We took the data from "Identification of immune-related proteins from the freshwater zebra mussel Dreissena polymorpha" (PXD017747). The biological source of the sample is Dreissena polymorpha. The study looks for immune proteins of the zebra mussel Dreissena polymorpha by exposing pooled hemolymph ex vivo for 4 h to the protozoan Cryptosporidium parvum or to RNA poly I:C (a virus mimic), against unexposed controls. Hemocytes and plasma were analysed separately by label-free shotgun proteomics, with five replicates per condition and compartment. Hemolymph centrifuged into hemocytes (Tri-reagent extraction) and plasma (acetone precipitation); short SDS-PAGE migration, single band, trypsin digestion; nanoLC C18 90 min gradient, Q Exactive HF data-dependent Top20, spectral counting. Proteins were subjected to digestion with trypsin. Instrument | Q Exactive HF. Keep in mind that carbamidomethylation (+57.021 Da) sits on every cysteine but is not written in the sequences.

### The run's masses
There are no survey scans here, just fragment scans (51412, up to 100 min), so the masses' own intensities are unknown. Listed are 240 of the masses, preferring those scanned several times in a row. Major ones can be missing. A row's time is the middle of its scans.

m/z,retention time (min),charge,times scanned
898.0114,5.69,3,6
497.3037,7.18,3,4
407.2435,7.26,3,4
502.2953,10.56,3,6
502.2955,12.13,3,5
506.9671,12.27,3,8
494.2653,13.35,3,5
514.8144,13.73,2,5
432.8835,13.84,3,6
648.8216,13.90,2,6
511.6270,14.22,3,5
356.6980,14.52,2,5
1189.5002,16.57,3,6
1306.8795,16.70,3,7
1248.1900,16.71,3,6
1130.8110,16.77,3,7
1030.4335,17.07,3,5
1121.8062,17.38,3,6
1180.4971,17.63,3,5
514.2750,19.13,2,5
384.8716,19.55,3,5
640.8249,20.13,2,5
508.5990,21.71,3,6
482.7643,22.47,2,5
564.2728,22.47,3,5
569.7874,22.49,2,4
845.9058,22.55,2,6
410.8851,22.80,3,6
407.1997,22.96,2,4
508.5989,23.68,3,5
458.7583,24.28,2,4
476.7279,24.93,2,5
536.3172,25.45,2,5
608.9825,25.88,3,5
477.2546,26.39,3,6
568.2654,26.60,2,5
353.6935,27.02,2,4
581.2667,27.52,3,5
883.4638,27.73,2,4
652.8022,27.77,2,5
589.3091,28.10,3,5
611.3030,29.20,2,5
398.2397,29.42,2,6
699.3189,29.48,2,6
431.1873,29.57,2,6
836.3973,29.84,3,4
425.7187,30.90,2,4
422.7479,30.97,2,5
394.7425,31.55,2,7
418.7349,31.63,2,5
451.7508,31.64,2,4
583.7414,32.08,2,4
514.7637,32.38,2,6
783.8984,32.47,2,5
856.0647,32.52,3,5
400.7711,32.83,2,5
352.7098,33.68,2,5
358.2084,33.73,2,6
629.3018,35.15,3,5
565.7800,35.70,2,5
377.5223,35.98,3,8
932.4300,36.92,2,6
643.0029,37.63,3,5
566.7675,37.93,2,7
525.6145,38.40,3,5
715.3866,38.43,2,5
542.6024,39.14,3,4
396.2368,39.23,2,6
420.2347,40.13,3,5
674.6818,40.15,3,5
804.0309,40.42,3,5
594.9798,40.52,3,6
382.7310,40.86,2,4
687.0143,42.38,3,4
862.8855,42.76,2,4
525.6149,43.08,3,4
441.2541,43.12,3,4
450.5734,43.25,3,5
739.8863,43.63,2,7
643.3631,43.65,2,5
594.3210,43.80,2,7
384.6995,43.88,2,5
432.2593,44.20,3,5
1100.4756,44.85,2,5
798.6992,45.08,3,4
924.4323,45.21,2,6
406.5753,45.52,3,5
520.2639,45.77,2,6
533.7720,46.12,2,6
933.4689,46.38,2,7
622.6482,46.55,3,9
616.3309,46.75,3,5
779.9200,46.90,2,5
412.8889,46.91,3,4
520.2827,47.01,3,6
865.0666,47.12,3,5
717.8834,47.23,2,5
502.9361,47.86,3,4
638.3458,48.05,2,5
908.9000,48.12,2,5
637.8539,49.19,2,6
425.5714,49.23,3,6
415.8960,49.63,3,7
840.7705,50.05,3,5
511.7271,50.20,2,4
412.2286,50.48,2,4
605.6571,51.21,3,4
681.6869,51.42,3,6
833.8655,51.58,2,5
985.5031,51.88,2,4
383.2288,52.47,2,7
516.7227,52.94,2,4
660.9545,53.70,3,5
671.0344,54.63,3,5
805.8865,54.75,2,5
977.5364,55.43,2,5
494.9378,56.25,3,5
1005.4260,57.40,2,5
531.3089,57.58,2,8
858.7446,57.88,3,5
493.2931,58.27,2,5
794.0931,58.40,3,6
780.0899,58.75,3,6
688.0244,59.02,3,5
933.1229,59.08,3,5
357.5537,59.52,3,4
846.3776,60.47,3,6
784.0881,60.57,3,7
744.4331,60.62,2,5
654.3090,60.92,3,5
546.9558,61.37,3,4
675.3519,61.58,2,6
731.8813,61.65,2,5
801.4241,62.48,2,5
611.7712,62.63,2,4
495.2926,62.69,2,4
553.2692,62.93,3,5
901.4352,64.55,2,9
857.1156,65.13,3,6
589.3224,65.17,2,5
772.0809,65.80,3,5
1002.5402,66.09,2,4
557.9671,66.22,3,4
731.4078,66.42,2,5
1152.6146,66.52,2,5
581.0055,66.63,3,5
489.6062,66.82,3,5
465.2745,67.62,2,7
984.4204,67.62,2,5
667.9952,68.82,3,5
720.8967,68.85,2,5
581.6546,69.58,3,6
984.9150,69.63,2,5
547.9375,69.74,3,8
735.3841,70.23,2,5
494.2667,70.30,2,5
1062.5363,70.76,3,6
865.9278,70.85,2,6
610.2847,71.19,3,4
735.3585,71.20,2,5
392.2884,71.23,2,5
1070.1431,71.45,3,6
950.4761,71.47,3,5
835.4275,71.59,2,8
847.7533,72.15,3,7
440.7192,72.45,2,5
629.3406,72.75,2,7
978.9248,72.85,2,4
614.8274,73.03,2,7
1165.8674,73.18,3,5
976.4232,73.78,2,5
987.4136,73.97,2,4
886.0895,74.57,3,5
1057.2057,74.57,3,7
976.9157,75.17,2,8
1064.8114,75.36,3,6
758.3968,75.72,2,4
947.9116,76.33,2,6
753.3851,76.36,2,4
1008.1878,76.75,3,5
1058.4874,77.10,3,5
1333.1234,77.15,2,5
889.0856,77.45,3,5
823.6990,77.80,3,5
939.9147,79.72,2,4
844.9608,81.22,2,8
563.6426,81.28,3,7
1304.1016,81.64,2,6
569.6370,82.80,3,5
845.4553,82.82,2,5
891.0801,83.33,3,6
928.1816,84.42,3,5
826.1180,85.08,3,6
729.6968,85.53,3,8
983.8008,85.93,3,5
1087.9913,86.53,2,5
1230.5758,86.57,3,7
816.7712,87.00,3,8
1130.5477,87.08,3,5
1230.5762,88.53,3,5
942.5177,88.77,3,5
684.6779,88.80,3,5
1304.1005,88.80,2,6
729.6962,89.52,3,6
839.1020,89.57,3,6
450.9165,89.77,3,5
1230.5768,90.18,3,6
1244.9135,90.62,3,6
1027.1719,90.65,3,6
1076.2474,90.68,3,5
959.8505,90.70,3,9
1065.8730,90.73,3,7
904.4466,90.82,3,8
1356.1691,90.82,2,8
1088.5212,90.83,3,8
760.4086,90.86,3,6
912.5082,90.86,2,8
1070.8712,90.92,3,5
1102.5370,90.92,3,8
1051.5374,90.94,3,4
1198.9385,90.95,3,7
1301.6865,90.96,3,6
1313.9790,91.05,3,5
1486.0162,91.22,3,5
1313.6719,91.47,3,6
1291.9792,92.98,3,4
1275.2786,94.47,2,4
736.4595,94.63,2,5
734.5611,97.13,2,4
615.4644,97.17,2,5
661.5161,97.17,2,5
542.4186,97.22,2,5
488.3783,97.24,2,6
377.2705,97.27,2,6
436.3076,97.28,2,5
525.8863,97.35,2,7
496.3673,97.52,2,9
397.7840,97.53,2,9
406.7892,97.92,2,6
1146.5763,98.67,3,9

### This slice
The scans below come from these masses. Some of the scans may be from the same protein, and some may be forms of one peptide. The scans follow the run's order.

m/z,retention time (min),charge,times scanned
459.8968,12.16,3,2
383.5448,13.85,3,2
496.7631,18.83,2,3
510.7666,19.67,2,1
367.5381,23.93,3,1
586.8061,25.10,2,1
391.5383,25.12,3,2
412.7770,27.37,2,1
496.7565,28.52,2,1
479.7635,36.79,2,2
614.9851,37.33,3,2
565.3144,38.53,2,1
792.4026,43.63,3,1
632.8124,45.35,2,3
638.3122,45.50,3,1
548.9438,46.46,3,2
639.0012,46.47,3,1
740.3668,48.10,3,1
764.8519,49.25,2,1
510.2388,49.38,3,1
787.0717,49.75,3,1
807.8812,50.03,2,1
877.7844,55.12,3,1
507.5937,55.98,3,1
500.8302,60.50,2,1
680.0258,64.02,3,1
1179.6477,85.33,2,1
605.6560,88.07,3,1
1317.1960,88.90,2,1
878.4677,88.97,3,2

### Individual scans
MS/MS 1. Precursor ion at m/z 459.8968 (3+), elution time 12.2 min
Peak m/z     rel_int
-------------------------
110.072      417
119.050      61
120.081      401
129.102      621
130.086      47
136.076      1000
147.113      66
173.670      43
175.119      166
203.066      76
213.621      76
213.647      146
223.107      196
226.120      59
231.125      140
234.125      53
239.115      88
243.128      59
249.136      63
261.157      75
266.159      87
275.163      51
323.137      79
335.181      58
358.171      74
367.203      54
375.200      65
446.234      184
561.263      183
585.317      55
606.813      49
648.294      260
Top hit: KHTLSYSDANNK
Reliability: very high, 99%
Protein: succinate dehydrogenase (DPMN_021450, A0A9D4NM66)
Ions assigned: 136.076 [immonium Y] | 129.102 [y1-H2O] | 110.072 [immonium H] | 648.294 [y6] | 446.234 [y4] | 561.263 [y5] | 239.115 [internal HT] | 266.159 [b2] | 203.066 [internal SD] | 261.157 [y2] | 358.171 [y3-NH3] | 147.113 [y1] | 375.200 [y3] | 249.136 [b2-NH3] | 367.203 [b3] | 275.163 [b5-H2O++] | 130.086 [y1-NH3]

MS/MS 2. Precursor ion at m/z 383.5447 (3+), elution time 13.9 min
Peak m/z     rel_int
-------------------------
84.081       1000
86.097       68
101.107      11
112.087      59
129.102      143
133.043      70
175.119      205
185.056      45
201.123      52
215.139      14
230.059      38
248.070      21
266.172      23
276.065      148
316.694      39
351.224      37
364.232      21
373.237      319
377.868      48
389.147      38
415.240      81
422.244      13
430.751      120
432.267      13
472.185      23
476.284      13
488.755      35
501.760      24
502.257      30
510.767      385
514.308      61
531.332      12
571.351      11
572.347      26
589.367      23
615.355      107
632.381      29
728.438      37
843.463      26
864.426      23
Top hit: KCDLTVTRR
Reliability: very high, 99%
Protein: Secreted protein (DPMN_039099, A0A9D4RNV3)
Ions assigned: 84.081 [immonium K-NH3] | 510.767 [y8++] | 373.237 [y6++] | 175.119 [y1] | 276.065 [internal CD] | 430.751 [y7++] | 615.355 [y5-NH3] | 415.240 [y3-NH3] | 133.043 [immonium C(cam)] | 86.097 [immonium L/I] | 514.308 [y4-NH3] | 112.087 [immonium R-NH3] | 201.123 [internal TV] | 377.868 [precursor-NH3+++] | 316.694 [y5++] | 389.147 [internal CDL] | 728.438 [y6-NH3] | 502.257 [y8-NH3++] | 632.381 [y5] | 843.463 [y7-NH3] | 501.760 [y8-H2O++] | 266.172 [y4++] | 364.232 [y6-H2O++] | 248.070 [internal CD-CO] | 215.139 [internal LT] | 432.267 [y3] | 531.332 [y4] | 101.107 [a1]

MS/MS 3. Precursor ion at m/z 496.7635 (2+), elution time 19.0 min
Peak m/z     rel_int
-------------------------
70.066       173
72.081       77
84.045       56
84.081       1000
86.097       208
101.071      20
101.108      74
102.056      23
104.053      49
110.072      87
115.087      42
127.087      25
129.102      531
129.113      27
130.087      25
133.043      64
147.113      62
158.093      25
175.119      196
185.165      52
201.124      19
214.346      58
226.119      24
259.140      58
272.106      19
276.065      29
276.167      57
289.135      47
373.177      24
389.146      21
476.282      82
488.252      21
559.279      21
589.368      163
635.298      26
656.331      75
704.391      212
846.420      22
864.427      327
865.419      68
Compared with scan 2, the neutral mass is about 156.10 Da lighter. Recurring here: scan 2's y1. Moved by the same mass: scan 2's y3 to 276.167 (y2 here), y5 to 476.282 (y4 here).
Top hit: KCDLTVTR
Reliability: very high, 99%
Protein: Secreted protein (DPMN_039099, A0A9D4RNV3)
Ions assigned: 84.081 [immonium K-NH3] | 864.427 [y7] | 704.391 [y6] | 86.097 [immonium L/I] | 175.119 [y1] | 589.368 [y5] | 476.282 [y4] | 72.081 [immonium V] | 101.108 [a1] | 133.043 [immonium C(cam)] | 259.140 [y2-NH3] | 276.167 [y2] | 289.135 [b2] | 129.113 [immonium R] | 158.093 [y1-NH3] | 846.420 [y7-H2O] | 488.252 [precursor-NH3++] | 272.106 [b2-NH3]

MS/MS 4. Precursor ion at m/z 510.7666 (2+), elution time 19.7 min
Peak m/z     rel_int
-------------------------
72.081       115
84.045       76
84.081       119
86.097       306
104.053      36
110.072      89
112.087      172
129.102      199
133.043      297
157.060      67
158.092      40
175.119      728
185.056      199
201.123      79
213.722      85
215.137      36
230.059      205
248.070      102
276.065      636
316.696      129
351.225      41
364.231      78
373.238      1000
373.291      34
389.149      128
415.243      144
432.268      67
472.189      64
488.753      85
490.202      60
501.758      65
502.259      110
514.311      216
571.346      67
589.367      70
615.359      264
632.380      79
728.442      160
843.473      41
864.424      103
Relative to scan 2, this peptide measures about 128.09 Da lighter. Shared peaks include that scan's y1, y3, y5, y5++ and y6++.
Top hit: CDLTVTRR
Reliability: very high, 99%
Protein: Secreted protein (DPMN_039099, A0A9D4RNV3)
Ions assigned: 373.238 [y6++] | 175.119 [y1] | 276.065 [b2] | 86.097 [immonium L/I] | 133.043 [a1] | 615.359 [y5-NH3] | 514.311 [y4-NH3] | 112.087 [immonium R-NH3] | 728.442 [y6-NH3] | 415.243 [y3-NH3] | 316.696 [y5++] | 389.149 [b3] | 72.081 [immonium V] | 248.070 [a2] | 201.123 [internal TV] | 632.380 [y5] | 364.231 [y6-H2O++] | 432.268 [y3] | 501.758 [precursor-H2O++] | 472.189 [b4-H2O] | 843.473 [y7-NH3] | 158.092 [y1-NH3] | 215.137 [internal LT]

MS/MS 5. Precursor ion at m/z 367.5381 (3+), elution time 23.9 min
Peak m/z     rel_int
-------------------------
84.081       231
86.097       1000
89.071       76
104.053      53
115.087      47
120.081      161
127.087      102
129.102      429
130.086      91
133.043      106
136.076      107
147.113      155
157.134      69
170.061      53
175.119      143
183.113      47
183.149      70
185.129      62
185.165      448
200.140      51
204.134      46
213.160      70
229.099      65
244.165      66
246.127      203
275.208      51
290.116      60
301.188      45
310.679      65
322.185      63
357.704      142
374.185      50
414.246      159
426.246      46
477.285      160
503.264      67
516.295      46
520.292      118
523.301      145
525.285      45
Top hit: CLIATGGRPR
Reliability: high, 90%
Protein: FAD/NAD(P)-binding domain-containing protein (DPMN_108147, A0A9D4K8C9)
Ions assigned: 86.097 [immonium L/I] | 246.127 [a2] | 414.246 [y8++] | 175.119 [y1] | 357.704 [y7++] | 133.043 [a1] | 322.185 [y6++] | 525.285 [y5-NH3]

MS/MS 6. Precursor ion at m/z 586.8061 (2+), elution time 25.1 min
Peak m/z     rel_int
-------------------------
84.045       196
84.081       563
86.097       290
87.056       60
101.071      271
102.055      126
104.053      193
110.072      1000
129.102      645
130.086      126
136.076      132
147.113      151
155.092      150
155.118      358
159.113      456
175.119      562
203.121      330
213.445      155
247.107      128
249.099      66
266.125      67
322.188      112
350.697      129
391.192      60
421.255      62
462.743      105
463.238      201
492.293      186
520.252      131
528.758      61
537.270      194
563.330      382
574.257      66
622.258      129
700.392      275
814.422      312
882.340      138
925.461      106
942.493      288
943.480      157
Top hit: VMQNHAAVFR
Reliability: very high, 99%
Protein: succinate dehydrogenase (DPMN_021450, A0A9D4NM66)
Ions assigned: 110.072 [immonium H] | 175.119 [y1] | 563.330 [y5] | 203.121 [a2] | 814.422 [y7] | 942.493 [y8] | 700.392 [y6] | 101.071 [immonium Q] | 463.238 [y8-NH3++] | 84.045 [immonium Q-NH3] | 537.270 [y9++] | 104.053 [immonium M] | 492.293 [y4] | 350.697 [y6++] | 322.188 [y2] | 925.461 [y8-NH3] | 421.255 [y3] | 528.758 [y9-NH3++] | 87.056 [immonium N]

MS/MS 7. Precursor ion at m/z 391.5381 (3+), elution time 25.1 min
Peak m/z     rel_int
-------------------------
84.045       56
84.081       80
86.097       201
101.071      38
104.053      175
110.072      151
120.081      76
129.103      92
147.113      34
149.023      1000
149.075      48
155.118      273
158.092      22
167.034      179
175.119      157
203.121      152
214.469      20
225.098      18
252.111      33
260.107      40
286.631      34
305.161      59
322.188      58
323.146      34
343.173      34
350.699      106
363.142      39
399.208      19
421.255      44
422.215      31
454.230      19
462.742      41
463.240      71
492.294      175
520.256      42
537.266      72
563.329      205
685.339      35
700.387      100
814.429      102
The same neutral mass as scan 6, at another charge and at about the same time. Shared peaks include that scan's y2, y3, y4, y5, y6, y6++, y7 and y9++.
Top hit: VMQNHAAVFR
Reliability: very high, 99%
Protein: succinate dehydrogenase (DPMN_021450, A0A9D4NM66)
Ions assigned: 563.329 [y5] | 104.053 [immonium M] | 492.294 [y4] | 175.119 [y1] | 203.121 [a2] | 110.072 [immonium H] | 350.699 [y6++] | 814.429 [y7] | 700.387 [y6] | 120.081 [immonium F] | 537.266 [y9++] | 463.240 [y8-NH3++] | 305.161 [y2-NH3] | 322.188 [y2] | 84.045 [immonium Q-NH3] | 421.255 [y3] | 260.107 [internal MQ] | 101.071 [immonium Q] | 323.146 [internal NHA] | 252.111 [internal NH] | 158.092 [y1-NH3] | 399.208 [y7-NH3++]

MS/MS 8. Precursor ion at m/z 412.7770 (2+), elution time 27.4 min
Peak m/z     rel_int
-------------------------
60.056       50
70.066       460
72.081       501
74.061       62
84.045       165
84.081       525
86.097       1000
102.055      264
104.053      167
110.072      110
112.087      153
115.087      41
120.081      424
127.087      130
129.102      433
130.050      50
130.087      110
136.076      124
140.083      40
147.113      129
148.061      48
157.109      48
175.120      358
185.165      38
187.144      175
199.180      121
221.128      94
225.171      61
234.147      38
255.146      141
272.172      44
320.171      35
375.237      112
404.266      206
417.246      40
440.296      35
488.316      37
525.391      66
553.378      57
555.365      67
Top hit: RIAVIPR
Reliability: high, 90%
Protein: Secreted protein (DPMN_039099, A0A9D4RNV3)
Ions assigned: 86.097 [immonium L/I] | 72.081 [immonium V] | 70.066 [immonium P] | 175.120 [y1] | 404.266 [precursor-NH3++] | 112.087 [immonium R-NH3] | 255.146 [y2-NH3] | 555.365 [y5] | 553.378 [b5] | 157.109 [y1-H2O] | 272.172 [y2] | 440.296 [b4]

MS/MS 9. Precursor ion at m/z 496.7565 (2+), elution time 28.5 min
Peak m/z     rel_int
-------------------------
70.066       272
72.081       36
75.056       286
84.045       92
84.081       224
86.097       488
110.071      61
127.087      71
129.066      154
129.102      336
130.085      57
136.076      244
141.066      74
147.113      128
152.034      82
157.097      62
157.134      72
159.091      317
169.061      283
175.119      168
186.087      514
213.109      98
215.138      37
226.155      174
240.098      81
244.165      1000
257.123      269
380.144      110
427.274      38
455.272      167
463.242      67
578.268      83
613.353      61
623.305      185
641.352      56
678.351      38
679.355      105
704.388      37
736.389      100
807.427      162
Top hit: GQAITYDPK
Reliability: very high, 99%
Protein: succinate dehydrogenase (DPMN_021450, A0A9D4NM66)
Ions assigned: 244.165 [y2] | 186.087 [b2] | 86.097 [immonium L/I] | 129.102 [y1-H2O] | 169.061 [b2-NH3] | 70.066 [immonium P] | 257.123 [b3] | 136.076 [immonium Y] | 84.081 [immonium K-NH3] | 623.305 [y5] | 226.155 [y2-H2O] | 807.427 [y7] | 147.113 [y1] | 380.144 [internal TYD] | 736.389 [y6] | 84.045 [immonium Q-NH3] | 240.098 [b3-NH3] | 130.085 [y1-NH3] | 215.138 [internal IT]

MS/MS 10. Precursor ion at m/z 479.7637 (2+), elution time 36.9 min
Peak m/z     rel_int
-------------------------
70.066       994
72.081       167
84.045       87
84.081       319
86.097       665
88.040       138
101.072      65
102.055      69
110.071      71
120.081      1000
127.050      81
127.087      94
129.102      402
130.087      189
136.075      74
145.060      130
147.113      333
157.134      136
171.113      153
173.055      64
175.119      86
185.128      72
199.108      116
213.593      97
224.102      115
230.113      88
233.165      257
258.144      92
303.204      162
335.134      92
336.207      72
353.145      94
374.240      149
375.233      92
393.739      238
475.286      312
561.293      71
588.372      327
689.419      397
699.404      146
Top hit: DGPTLTAGVK
Reliability: very high, 99%
Protein: succinate dehydrogenase (DPMN_021450, A0A9D4NM66)
Ions assigned: 70.066 [immonium P] | 86.097 [immonium L/I] | 129.102 [y1-H2O] | 689.419 [y7] | 147.113 [y1] | 588.372 [y6] | 84.081 [immonium K-NH3] | 475.286 [y5] | 393.739 [y8++] | 130.087 [y1-NH3] | 72.081 [immonium V] | 303.204 [y3] | 171.113 [internal PT-CO] | 374.240 [y4] | 88.040 [a1] | 145.060 [a2] | 199.108 [internal PT] | 353.145 [b4-H2O] | 230.113 [internal TAG] | 336.207 [y7-H2O++] | 173.055 [b2]

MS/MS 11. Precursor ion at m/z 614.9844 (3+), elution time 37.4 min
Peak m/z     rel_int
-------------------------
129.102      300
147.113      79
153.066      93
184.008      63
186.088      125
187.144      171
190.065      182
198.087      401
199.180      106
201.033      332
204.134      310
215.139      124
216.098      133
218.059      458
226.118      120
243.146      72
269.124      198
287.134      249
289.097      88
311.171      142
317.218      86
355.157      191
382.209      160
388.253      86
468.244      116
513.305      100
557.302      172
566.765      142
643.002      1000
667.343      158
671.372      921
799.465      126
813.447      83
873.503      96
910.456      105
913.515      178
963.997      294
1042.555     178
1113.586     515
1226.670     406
Top hit: GCANTIIAENKPGEAIGK
Reliability: very high, 99%
Protein: succinate dehydrogenase (DPMN_021450, A0A9D4NM66)
Ions assigned: 671.372 [y7] | 1113.586 [y11] | 218.059 [b2] | 1226.670 [y12] | 198.087 [internal NT-H2O] | 204.134 [y2] | 129.102 [y1-H2O] | 287.134 [internal ANT] | 269.124 [internal ANT-H2O] | 190.065 [a2] | 913.515 [y9] | 1042.555 [y10] | 557.302 [y11++] | 187.144 [internal TI-CO] | 216.098 [internal NT] | 799.465 [y8] | 186.088 [internal AN] | 215.139 [internal TI] | 468.244 [internal PGEAI] | 289.097 [b3] | 317.218 [y3] | 388.253 [y4] | 813.447 [y16++] | 147.113 [y1] | 243.146 [internal NK]

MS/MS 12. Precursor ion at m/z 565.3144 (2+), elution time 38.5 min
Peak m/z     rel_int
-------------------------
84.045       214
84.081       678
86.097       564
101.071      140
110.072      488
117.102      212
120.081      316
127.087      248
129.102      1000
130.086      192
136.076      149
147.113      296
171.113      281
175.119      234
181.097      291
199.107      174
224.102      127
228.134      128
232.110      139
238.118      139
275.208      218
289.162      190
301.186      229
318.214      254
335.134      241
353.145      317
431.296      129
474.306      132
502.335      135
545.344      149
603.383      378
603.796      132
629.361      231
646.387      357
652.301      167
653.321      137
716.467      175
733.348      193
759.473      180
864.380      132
Against scan 10, this peptide measures about 171.10 Da heavier. Shared peaks include scan 10's y1. Moved by the same mass: scan 10's y3 to 474.306 (y4 here), y4 to 545.344 (y5 here), y5 to 646.387 (y6 here), y6 to 759.473 (y7 here).
Top hit: DGPTLTAGVK(carb)K
Reliability: high, 85%
Protein: succinate dehydrogenase (DPMN_021450, A0A9D4NM66)
Ions assigned: 129.102 [y1-H2O] | 84.081 [immonium K-NH3] | 86.097 [immonium L/I] | 646.387 [y6] | 353.145 [b4-H2O] | 147.113 [y1] | 318.214 [y2] | 629.361 [y6-NH3] | 301.186 [y2-NH3] | 130.086 [y1-NH3] | 759.473 [y7] | 545.344 [y5] | 474.306 [y4] | 228.134 [internal AGV]

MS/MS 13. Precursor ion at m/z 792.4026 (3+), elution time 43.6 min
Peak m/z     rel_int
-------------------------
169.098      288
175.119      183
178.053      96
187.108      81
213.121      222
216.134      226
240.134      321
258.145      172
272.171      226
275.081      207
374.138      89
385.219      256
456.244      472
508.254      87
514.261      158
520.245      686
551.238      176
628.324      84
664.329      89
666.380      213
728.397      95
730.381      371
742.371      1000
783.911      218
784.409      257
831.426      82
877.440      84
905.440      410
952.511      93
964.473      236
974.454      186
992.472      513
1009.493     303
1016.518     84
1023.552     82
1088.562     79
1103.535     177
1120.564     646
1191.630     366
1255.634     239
Top hit: RLDEIDYSKPAAGQTPLPM(ox)EK
Reliability: very high, 99%
Protein: succinate dehydrogenase (DPMN_021450, A0A9D4NM66)
Ions assigned: 742.371 [b6] | 520.245 [y4] | 1120.564 [b9] | 992.472 [b8] | 456.244 [y4-CH4SO] | 905.440 [b7] | 730.381 [y6] | 1191.630 [y12-CH4SO] | 240.134 [internal PAA] | 169.098 [internal PA] | 385.219 [b3] | 1255.634 [y12] | 964.473 [a8] | 216.134 [internal SK] | 666.380 [y6-CH4SO] | 974.454 [b8-H2O] | 1103.535 [b9-NH3] | 258.145 [y2-H2O] | 514.261 [b4] | 952.511 [y9-CH4SO] | 374.138 [internal PM(ox)E] | 664.329 [y18+++] | 877.440 [a7] | 1016.518 [y9] | 628.324 [y12++] | 1023.552 [y10-CH4SO] | 831.426 [y7]

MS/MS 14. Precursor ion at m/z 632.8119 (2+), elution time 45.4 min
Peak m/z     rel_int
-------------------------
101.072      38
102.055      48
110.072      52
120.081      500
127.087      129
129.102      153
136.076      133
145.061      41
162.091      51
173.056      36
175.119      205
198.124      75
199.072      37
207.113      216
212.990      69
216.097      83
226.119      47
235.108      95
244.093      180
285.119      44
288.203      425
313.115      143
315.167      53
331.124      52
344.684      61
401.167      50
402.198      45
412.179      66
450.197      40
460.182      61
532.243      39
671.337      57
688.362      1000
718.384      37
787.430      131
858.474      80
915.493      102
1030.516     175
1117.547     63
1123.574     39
Top hit: FSN(deam)GAVPTSDLR
Reliability: very high, 99%
Protein: succinate dehydrogenase (DPMN_021450, A0A9D4NM66)
Ions assigned: 688.362 [y6] | 120.081 [immonium F] | 288.203 [y2] | 207.113 [a2] | 175.119 [y1] | 244.093 [internal N(deam)GA] | 1030.516 [y10] | 787.430 [y7] | 915.493 [y9] | 235.108 [b2] | 858.474 [y8] | 1117.547 [y11] | 344.684 [y6++] | 460.182 [b5-H2O] | 671.337 [y6-NH3] | 331.124 [internal SN(deam)GA] | 401.167 [internal PTSD] | 145.061 [internal N(deam)G-CO] | 173.056 [internal N(deam)G]

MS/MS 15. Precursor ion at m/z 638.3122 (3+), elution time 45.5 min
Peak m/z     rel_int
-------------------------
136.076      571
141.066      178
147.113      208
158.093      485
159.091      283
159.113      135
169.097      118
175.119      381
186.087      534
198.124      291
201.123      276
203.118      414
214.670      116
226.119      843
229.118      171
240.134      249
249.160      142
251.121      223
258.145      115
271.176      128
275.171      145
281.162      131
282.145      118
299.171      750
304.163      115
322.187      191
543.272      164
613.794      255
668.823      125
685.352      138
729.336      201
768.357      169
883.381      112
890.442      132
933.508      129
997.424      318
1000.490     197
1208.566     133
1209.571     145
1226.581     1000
Top hit: NALYPQPEGTLGEHMQK
Reliability: very high, 99%
Protein: Uncharacterized protein (DPMN_109812, A0A9D4KBR0)
Ions assigned: 1226.581 [y11] | 226.119 [internal PQ] | 299.171 [b3] | 136.076 [immonium Y] | 186.087 [b2] | 158.093 [a2] | 198.124 [internal PQ-CO] | 613.794 [y11++] | 147.113 [y1] | 729.336 [y6] | 1000.490 [y9] | 543.272 [y4] | 275.171 [y2] | 1209.571 [y11-H2O isotope] | 1208.566 [y11-H2O] | 281.162 [b3-H2O] | 271.176 [a3] | 668.823 [y12-H2O++] | 282.145 [b3-NH3] | 258.145 [y2-NH3]

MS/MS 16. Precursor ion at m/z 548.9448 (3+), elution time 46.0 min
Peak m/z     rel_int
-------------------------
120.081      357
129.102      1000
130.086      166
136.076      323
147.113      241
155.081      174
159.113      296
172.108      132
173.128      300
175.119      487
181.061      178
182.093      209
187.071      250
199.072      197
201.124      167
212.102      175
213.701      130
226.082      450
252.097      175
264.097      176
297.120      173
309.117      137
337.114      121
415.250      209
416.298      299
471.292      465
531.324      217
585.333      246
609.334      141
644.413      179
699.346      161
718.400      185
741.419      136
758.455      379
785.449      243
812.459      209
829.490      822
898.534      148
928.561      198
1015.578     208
Top hit: ENAGEESVANLDKLR
Reliability: very high, 99%
Protein: succinate dehydrogenase (DPMN_021450, A0A9D4NM66)
Ions assigned: 829.490 [y7] | 175.119 [y1] | 226.082 [b2-H2O] | 758.455 [y6] | 416.298 [y3] | 531.324 [y4] | 812.459 [y7-NH3] | 415.250 [y7++] | 1015.578 [y9] | 928.561 [y8] | 644.413 [y5] | 297.120 [b3-H2O] | 741.419 [y6-NH3]
Probable co-eluting peptide: QALSINPNLK/2 at m/z 549.32, with 147.113 [y1] | 471.292 [y4] | 585.333 [y5] | 785.449 [y7] | 898.534 [y8]

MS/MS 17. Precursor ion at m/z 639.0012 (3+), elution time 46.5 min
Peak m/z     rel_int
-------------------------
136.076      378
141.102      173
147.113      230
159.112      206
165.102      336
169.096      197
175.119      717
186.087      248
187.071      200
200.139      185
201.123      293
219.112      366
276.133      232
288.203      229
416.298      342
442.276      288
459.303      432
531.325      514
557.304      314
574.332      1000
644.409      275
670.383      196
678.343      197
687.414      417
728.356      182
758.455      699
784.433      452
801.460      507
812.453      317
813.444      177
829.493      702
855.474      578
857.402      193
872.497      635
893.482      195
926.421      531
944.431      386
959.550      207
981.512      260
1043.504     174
Top hit: VKENAGEESVANLDK(carb)LR
Reliability: high, 90%
Protein: succinate dehydrogenase (DPMN_021450, A0A9D4NM66)
Ions assigned: 574.332 [y4] | 175.119 [y1] | 872.497 [y7] | 855.474 [y7-NH3] | 926.421 [b9-H2O] | 801.460 [y6] | 784.433 [y6-NH3] | 459.303 [y3] | 687.414 [y5] | 944.431 [b9] | 557.304 [y4-NH3] | 442.276 [y3-NH3] | 186.087 [internal NA] | 288.203 [y2] | 187.071 [internal GE] | 678.343 [y12-H2O++] | 670.383 [y5-NH3] | 857.402 [b8] | 728.356 [b7] | 1043.504 [b10]

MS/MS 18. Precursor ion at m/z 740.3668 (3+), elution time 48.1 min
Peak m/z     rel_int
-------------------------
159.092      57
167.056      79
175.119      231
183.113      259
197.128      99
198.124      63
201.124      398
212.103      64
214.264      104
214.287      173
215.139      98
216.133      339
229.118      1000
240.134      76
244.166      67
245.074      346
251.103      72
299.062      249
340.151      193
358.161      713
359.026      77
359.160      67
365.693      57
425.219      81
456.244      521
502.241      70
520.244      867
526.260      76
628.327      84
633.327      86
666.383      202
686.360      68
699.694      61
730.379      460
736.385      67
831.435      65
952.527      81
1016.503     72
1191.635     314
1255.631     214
Against scan 13, the neutral mass is about 156.11 Da lighter. The peaks in common include scan 13's y4, y6, y7, y9, y12 and y12++. Moved by the same mass: scan 13's b3 to 229.118 (b2 here), b4 to 358.161 (b3 here).
Top hit: LDEIDYSKPAAGQTPLPM(ox)EK
Reliability: high, 90%
Protein: succinate dehydrogenase (DPMN_021450, A0A9D4NM66)
Ions assigned: 229.118 [b2] | 520.244 [y4] | 358.161 [b3] | 456.244 [y4-CH4SO] | 730.379 [y6] | 201.124 [a2] | 245.074 [internal DE] | 216.133 [internal SK] | 1191.635 [y12-CH4SO] | 1255.631 [y12] | 666.383 [y6-CH4SO] | 340.151 [b3-H2O] | 633.327 [y5] | 628.327 [y12++] | 240.134 [internal PAA] | 526.260 [internal PAAGQT] | 251.103 [internal YS] | 1016.503 [y9] | 831.435 [y7] | 198.124 [internal SK-H2O] | 365.693 [y6++]

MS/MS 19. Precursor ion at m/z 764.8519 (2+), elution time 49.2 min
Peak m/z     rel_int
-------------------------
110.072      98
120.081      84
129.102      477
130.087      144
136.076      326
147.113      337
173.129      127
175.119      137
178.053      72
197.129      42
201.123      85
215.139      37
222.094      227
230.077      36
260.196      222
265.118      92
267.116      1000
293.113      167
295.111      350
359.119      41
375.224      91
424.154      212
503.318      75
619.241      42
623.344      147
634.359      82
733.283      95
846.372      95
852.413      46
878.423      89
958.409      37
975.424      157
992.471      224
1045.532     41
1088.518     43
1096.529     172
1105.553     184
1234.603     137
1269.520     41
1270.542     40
Top hit: MYELNDEMKDIK
Reliability: very high, 99%
Protein: succinate dehydrogenase (DPMN_021450, A0A9D4NM66)
Ions assigned: 267.116 [a2] | 129.102 [y1-H2O] | 295.111 [b2] | 147.113 [y1] | 136.076 [immonium Y] | 992.471 [y8] | 260.196 [y2] | 424.154 [b3] | 1105.553 [y9] | 293.113 [internal YE] | 130.087 [y1-NH3] | 1234.603 [y10] | 265.118 [internal YE-CO] | 375.224 [y3] | 878.423 [y7] | 634.359 [y5] | 503.318 [y4] | 1269.520 [b10] | 359.119 [internal NDE] | 230.077 [internal ND]

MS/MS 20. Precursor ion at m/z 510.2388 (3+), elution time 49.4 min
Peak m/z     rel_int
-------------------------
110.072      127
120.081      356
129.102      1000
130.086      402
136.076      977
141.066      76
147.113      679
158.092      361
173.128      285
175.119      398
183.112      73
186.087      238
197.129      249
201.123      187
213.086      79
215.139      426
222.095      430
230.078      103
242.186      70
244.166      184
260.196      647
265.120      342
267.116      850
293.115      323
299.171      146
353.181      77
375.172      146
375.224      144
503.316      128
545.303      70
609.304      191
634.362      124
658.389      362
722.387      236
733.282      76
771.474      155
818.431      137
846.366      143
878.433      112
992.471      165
The same neutral mass as scan 19, in a different charge state and at about the same time. Recurring here: that scan's y1, y2, y3, y4, y5, y7 and y8.
Top hit: MYELNDEMKDIK
Reliability: very high, 99%
Protein: succinate dehydrogenase (DPMN_021450, A0A9D4NM66)
Ions assigned: 129.102 [y1-H2O] | 136.076 [immonium Y] | 267.116 [a2] | 147.113 [y1] | 260.196 [y2] | 130.086 [y1-NH3] | 992.471 [y8] | 375.172 [internal MKD] | 375.224 [y3] | 503.316 [y4] | 634.362 [y5] | 878.433 [y7] | 242.186 [y2-H2O]

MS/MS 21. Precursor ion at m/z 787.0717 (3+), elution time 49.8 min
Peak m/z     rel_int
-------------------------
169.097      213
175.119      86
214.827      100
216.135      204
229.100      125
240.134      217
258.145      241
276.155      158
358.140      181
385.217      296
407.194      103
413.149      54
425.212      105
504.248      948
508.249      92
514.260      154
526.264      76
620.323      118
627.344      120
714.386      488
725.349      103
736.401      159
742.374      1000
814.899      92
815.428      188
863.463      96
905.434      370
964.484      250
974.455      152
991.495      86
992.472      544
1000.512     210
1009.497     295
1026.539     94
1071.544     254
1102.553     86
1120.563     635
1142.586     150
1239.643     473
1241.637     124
Compared with scan 13, the neutral mass is about 15.99 Da lighter. Recurring here: that scan's b3, b4, b6, b7, b8 and b9. Shifted by that mass: scan 13's y4 to 504.248, y6 to 714.386, y7 to 815.428, y9 to 1000.512, y12 to 1239.643.
Top hit: RLDEIDYSKPAAGQTPLPMEK
Reliability: very high, 99%
Protein: succinate dehydrogenase (DPMN_021450, A0A9D4NM66)
Ions assigned: 742.374 [b6] | 504.248 [y4] | 1120.563 [b9] | 992.472 [b8] | 714.386 [y6] | 1239.643 [y12] | 905.434 [b7] | 385.217 [b3] | 1071.544 [y10] | 258.145 [y2-H2O] | 240.134 [internal PAA] | 169.097 [internal PA] | 1000.512 [y9] | 216.135 [internal SK] | 815.428 [y7] | 276.155 [y2] | 514.260 [b4] | 974.455 [b8-H2O] | 1142.586 [y11] | 229.100 [internal PM] | 627.344 [b5] | 620.323 [y12++] | 425.212 [internal PAAGQ] | 407.194 [y3] | 725.349 [b6-NH3] | 814.899 [b15-NH3++] | 1102.553 [b9-H2O] | 526.264 [internal PAAGQT]

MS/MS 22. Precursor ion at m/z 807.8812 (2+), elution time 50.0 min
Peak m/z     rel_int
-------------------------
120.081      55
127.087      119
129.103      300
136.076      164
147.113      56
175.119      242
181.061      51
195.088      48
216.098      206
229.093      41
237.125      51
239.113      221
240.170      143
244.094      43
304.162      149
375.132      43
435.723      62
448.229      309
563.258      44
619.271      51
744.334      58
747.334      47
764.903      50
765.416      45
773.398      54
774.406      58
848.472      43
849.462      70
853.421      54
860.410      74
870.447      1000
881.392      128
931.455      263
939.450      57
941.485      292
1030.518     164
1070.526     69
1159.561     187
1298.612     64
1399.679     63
Top hit: SQTNNEAPPIDWSR
Reliability: very high, 99%
Protein: FAD/NAD(P)-binding domain-containing protein (DPMN_108147, A0A9D4K8C9)
Ions assigned: 870.447 [y7] | 448.229 [y3] | 941.485 [y8] | 175.119 [y1] | 216.098 [b2] | 1070.526 [y9] | 1298.612 [y11] | 435.723 [y7++] | 773.398 [y6] | 853.421 [y7-NH3] | 563.258 [y4] | 244.094 [internal NE] | 229.093 [internal NN]

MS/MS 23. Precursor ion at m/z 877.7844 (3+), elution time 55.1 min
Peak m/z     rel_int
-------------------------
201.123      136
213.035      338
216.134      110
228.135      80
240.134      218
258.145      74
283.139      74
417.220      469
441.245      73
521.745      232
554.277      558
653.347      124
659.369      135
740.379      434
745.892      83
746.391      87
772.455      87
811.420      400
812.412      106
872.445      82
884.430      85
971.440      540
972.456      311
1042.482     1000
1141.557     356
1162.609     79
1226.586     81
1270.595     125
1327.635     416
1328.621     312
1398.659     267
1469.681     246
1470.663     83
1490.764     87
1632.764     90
Top hit: SKKDTVIGGLYAAGEVACASVHGANR
Reliability: very high, 99%
Protein: succinate dehydrogenase (DPMN_021450, A0A9D4NM66)
Ions assigned: 1042.482 [y10] | 554.277 [y5] | 971.440 [y9] | 417.220 [y4] | 740.379 [y7] | 1327.635 [y13] | 811.420 [y8] | 1141.557 [y11] | 1398.659 [y14] | 1469.681 [y15] | 521.745 [y10++] | 240.134 [internal ASV-H2O] | 201.123 [internal TV] | 659.369 [b6] | 1270.595 [y12] | 653.347 [y6] | 216.134 [b2] | 1632.764 [y16] | 1490.764 [b15] | 772.455 [b7] | 746.391 [b15++ isotope] | 745.892 [b15++] | 228.135 [internal IGG] | 258.145 [internal ASV] | 441.245 [b4-H2O]

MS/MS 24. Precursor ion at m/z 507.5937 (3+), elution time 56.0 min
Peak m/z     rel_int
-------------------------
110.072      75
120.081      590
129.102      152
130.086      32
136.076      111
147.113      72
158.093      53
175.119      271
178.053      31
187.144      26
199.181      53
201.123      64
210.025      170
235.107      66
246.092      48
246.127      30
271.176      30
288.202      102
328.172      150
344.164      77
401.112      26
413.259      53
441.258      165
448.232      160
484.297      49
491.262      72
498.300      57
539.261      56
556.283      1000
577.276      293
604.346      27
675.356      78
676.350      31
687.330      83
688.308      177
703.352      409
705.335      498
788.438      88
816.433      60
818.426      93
Top hit: RGNIDFLQECLR
Reliability: very high, 99%
Protein: Osteoclast-stimulating factor 1 (DPMN_112579, A0A9D4KGK6)
Ions assigned: 556.283 [b5] | 120.081 [immonium F] | 705.335 [y5] | 703.352 [b6] | 577.276 [y4] | 175.119 [y1] | 688.308 [y5-NH3] | 441.258 [b4] | 448.232 [y3] | 328.172 [b3] | 288.202 [y2] | 818.426 [y6] | 788.438 [a7] | 687.330 [y5-H2O] | 675.356 [a6] | 344.164 [y5-H2O++] | 816.433 [b7] | 539.261 [b5-NH3] | 158.093 [y1-NH3] | 413.259 [a4] | 271.176 [y2-NH3]

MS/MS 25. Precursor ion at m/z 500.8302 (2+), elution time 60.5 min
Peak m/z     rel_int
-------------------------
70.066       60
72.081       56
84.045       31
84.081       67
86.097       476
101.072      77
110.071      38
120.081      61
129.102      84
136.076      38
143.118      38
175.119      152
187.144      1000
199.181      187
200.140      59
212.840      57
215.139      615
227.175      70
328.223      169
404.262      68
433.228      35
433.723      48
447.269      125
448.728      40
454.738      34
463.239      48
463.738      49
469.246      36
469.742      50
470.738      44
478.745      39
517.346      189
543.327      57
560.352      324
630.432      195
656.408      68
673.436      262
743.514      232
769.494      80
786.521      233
Top hit: TILLASRVK
Reliability: low, 60%
Protein: Uncharacterized protein (DPMN_082087, A0A9D3Y7H8), if the peptide is right
Ions assigned: 187.144 [a2] | 215.139 [b2] | 86.097 [immonium L/I] | 560.352 [y5] | 673.436 [y6] | 786.521 [y7] | 199.181 [internal IL-CO] | 328.223 [b3] | 129.102 [y1-H2O] | 769.494 [y7-NH3] | 227.175 [internal IL] | 656.408 [y6-NH3] | 84.081 [immonium K-NH3] | 543.327 [y5-NH3] | 72.081 [immonium V]

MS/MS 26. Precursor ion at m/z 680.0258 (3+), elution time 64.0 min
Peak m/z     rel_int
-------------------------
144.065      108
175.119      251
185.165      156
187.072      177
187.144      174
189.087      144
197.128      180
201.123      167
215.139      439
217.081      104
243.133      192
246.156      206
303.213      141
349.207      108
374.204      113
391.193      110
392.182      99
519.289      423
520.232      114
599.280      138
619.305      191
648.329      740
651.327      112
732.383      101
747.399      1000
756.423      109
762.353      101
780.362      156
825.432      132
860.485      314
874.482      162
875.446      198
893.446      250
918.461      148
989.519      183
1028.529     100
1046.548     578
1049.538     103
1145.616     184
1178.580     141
Top hit: ELMKDYLVGEIVESERK
Reliability: very high, 99%
Protein: Cytochrome b5 (DPMN_174108, A0A9D4IHK1)
Ions assigned: 747.399 [y6] | 648.329 [y5] | 1046.548 [y9] | 215.139 [a2] | 519.289 [y4] | 860.485 [y7] | 893.446 [b7] | 243.133 [b2] | 1145.616 [y10] | 989.519 [y8] | 187.072 [internal GE] | 780.362 [b6] | 189.087 [internal ES-CO] | 1178.580 [b10] | 303.213 [y2] | 599.280 [b5-H2O] | 374.204 [y6++] | 217.081 [internal ES] | 1049.538 [b9] | 762.353 [b6-H2O] | 1028.529 [y9-H2O] | 392.182 [internal DYL]

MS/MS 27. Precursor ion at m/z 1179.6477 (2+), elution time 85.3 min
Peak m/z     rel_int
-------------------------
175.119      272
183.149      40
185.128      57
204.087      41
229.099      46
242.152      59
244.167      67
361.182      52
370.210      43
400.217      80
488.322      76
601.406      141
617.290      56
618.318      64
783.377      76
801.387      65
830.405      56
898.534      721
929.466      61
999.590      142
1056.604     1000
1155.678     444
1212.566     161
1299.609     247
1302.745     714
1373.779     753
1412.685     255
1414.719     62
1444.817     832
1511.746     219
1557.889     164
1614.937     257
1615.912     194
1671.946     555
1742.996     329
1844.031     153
Top hit: ALIGCTAGGLAAFVGTPAEISLIR
Reliability: very high, 99%
Protein: Mitochondrial 2-oxoglutarate/malate carrier protein (DPMN_124131, A0A9D4GS61)
Ions assigned: 1056.604 [y10] | 1444.817 [y14] | 1373.779 [y13] | 898.534 [y8] | 1302.745 [y12] | 1671.946 [y17] | 1155.678 [y11] | 1742.996 [y18] | 175.119 [y1] | 1614.937 [y16] | 1557.889 [y15] | 1844.031 [y19] | 999.590 [y9] | 601.406 [y5] | 488.322 [y4] | 783.377 [b9-H2O] | 801.387 [b9] | 242.152 [internal GLA] | 185.128 [b2]

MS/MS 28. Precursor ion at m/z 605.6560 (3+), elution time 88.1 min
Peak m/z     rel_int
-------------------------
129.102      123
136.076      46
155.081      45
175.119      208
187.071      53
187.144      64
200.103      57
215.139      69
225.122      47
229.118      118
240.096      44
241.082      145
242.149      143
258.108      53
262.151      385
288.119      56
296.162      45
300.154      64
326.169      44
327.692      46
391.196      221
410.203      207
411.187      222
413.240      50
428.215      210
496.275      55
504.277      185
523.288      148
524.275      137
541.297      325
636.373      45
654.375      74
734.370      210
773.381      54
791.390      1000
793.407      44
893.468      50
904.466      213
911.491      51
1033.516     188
Top hit: QALDILQELGETLESR
Reliability: very high, 99%
Protein: Uncharacterized protein (DPMN_109812, A0A9D4KBR0)
Ions assigned: 791.390 [y7] | 262.151 [y2] | 541.297 [b5] | 411.187 [b4-NH3] | 391.196 [y3] | 904.466 [y8] | 734.370 [y6] | 428.215 [b4] | 175.119 [y1] | 410.203 [b4-H2O] | 1033.516 [y9] | 504.277 [y4] | 523.288 [b5-H2O] | 242.149 [internal LQ] | 524.275 [b5-NH3] | 229.118 [internal LD] | 654.375 [b6] | 215.139 [internal TL] | 300.154 [internal ALD] | 187.144 [internal TL-CO] | 200.103 [b2] | 288.119 [internal GET] | 773.381 [y7-H2O] | 258.108 [internal QE] | 187.071 [internal GE] | 911.491 [b8] | 893.468 [b8-H2O] | 413.240 [internal ALDI] | 296.162 [b3-NH3] | 636.373 [b6-H2O] | 240.096 [internal QE-H2O]

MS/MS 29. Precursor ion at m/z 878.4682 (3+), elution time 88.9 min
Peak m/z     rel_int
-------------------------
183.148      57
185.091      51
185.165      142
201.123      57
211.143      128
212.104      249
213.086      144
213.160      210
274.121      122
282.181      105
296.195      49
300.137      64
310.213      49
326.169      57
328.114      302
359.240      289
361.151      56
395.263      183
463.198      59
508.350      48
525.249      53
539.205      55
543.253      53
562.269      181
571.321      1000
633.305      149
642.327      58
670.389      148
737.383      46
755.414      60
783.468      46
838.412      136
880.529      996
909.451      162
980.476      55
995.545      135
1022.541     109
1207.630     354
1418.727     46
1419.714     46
Top hit: VLLSICSLLTDPNPDDPLVPDIAR
Reliability: high, 90%
Protein: a variant or close relative of E2 ubiquitin-conjugating enzyme (DPMN_034329, A0A9D4M7F2)
Ions assigned: 571.321 [y5] | 880.529 [y8] | 1207.630 [y11] | 328.114 [internal PDD] | 359.240 [y3] | 212.104 [internal PN] | 213.160 [b2] | 395.263 [b4-H2O] | 670.389 [y6] | 213.086 [internal DP] | 185.165 [a2] | 995.545 [y9] | 211.143 [internal PL] | 274.121 [internal IC] | 755.414 [b7-H2O] | 201.123 [internal LS] | 183.148 [internal PL-CO] | 326.169 [internal DPL] | 361.151 [internal SIC] | 539.205 [internal PNPDD] | 185.091 [internal DP-CO] | 310.213 [internal PLV] | 508.350 [b5-H2O] | 1418.727 [y13] | 783.468 [y7]

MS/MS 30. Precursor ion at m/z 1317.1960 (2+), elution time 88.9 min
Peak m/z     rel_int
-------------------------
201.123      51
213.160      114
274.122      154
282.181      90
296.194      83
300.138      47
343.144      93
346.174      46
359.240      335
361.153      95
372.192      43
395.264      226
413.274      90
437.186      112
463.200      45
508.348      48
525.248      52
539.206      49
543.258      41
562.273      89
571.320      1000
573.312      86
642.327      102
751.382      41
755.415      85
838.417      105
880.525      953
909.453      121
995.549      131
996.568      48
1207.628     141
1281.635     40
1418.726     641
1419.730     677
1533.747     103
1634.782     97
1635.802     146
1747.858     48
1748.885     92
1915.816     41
Same neutral mass as scan 29, in a different charge state and at about the same time. Recurring here: that scan's b2, y3, y5, y8, y9, y11 and y13.
Top hit: VLLSICSLLTDPNPDDPLVPDIAR
Reliability: high, 90%
Protein: a variant or close relative of E2 ubiquitin-conjugating enzyme (DPMN_034329, A0A9D4M7F2)
Ions assigned: 571.320 [y5] | 880.525 [y8] | 1419.730 [y13 isotope] | 1418.726 [y13] | 359.240 [y3] | 395.264 [b4-H2O] | 274.122 [internal IC] | 1207.628 [y11] | 995.549 [y9] | 213.160 [b2] | 1533.747 [y14] | 1634.782 [y15] | 361.153 [internal SIC] | 343.144 [internal SIC-H2O] | 413.274 [b4] | 755.415 [b7-H2O] | 201.123 [internal LS] | 539.206 [internal PNPDD] | 1747.858 [y16] | 508.348 [b5-H2O]

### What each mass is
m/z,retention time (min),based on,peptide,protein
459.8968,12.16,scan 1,KHTLSYSDANNK,succinate dehydrogenase (A0A9D4NM66)
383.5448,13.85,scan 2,KCDLTVTRR,Secreted protein (A0A9D4RNV3)
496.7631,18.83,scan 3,KCDLTVTR,Secreted protein (A0A9D4RNV3)
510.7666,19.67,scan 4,CDLTVTRR,Secreted protein (A0A9D4RNV3)
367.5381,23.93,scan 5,CLIATGGRPR,FAD/NAD(P)-binding domain-containing protein (A0A9D4K8C9)
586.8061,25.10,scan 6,VMQNHAAVFR,succinate dehydrogenase (A0A9D4NM66)
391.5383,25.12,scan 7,VMQNHAAVFR,succinate dehydrogenase (A0A9D4NM66)
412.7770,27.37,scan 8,RIAVIPR,Secreted protein (A0A9D4RNV3)
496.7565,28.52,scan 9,GQAITYDPK,succinate dehydrogenase (A0A9D4NM66)
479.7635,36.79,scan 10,DGPTLTAGVK,succinate dehydrogenase (A0A9D4NM66)
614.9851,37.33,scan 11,GCANTIIAENKPGEAIGK,succinate dehydrogenase (A0A9D4NM66)
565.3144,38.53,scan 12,DGPTLTAGVK(carb)K,succinate dehydrogenase (A0A9D4NM66)
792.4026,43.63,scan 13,RLDEIDYSKPAAGQTPLPM(ox)EK,succinate dehydrogenase (A0A9D4NM66)
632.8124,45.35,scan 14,FSN(deam)GAVPTSDLR,succinate dehydrogenase (A0A9D4NM66)
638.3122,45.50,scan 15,NALYPQPEGTLGEHMQK,Uncharacterized protein (A0A9D4KBR0)
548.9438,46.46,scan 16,ENAGEESVANLDKLR,succinate dehydrogenase (A0A9D4NM66)
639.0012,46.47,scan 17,VKENAGEESVANLDK(carb)LR,succinate dehydrogenase (A0A9D4NM66)
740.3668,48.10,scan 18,LDEIDYSKPAAGQTPLPM(ox)EK,succinate dehydrogenase (A0A9D4NM66)
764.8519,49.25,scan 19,MYELNDEMKDIK,succinate dehydrogenase (A0A9D4NM66)
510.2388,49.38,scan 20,MYELNDEMKDIK,succinate dehydrogenase (A0A9D4NM66)
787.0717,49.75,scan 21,RLDEIDYSKPAAGQTPLPMEK,succinate dehydrogenase (A0A9D4NM66)
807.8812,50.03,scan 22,SQTNNEAPPIDWSR,FAD/NAD(P)-binding domain-containing protein (A0A9D4K8C9)
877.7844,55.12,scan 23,SKKDTVIGGLYAAGEVACASVHGANR,succinate dehydrogenase (A0A9D4NM66)
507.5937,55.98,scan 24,RGNIDFLQECLR,Osteoclast-stimulating factor 1 (A0A9D4KGK6)
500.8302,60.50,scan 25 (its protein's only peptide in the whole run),TILLASRVK (uncertain),"Uncharacterized protein (A0A9D3Y7H8), if the peptide is right (rests on one peptide)"
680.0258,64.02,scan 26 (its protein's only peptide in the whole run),ELMKDYLVGEIVESERK,Cytochrome b5 (A0A9D4IHK1) (rests on one peptide)
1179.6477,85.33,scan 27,ALIGCTAGGLAAFVGTPAEISLIR,Mitochondrial 2-oxoglutarate/malate carrier protein (A0A9D4GS61)
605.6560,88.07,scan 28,QALDILQELGETLESR,Uncharacterized protein (A0A9D4KBR0)
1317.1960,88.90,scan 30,VLLSICSLLTDPNPDDPLVPDIAR,a variant or close relative of E2 ubiquitin-conjugating enzyme (A0A9D4M7F2)
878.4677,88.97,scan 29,VLLSICSLLTDPNPDDPLVPDIAR,a variant or close relative of E2 ubiquitin-conjugating enzyme (A0A9D4M7F2)

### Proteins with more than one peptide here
- Scans 1, 6, 7, 9, 10, 11, 12, 13, 14, 16, 17, 18, 19, 20, 21 and 23: 13 peptides of succinate dehydrogenase (DPMN_021450, A0A9D4NM66). These scans cover residues 10-44, 59-105, 111-143, 193-213 and 217-228 of its 256 residues.
- Scans 2, 3, 4 and 8: 4 peptides of Secreted protein (DPMN_039099, A0A9D4RNV3). These scans cover residues 56-64 and 78-84 of its 150 residues.
- Scans 5 and 22: 2 peptides of FAD/NAD(P)-binding domain-containing protein (DPMN_108147, A0A9D4K8C9). These scans cover residues 184-197 and 328-337 of its 436 residues.
- Scans 15 and 28: 2 peptides of Uncharacterized protein (DPMN_109812, A0A9D4KBR0). These scans cover residues 83-99 and 237-252 of its 365 residues.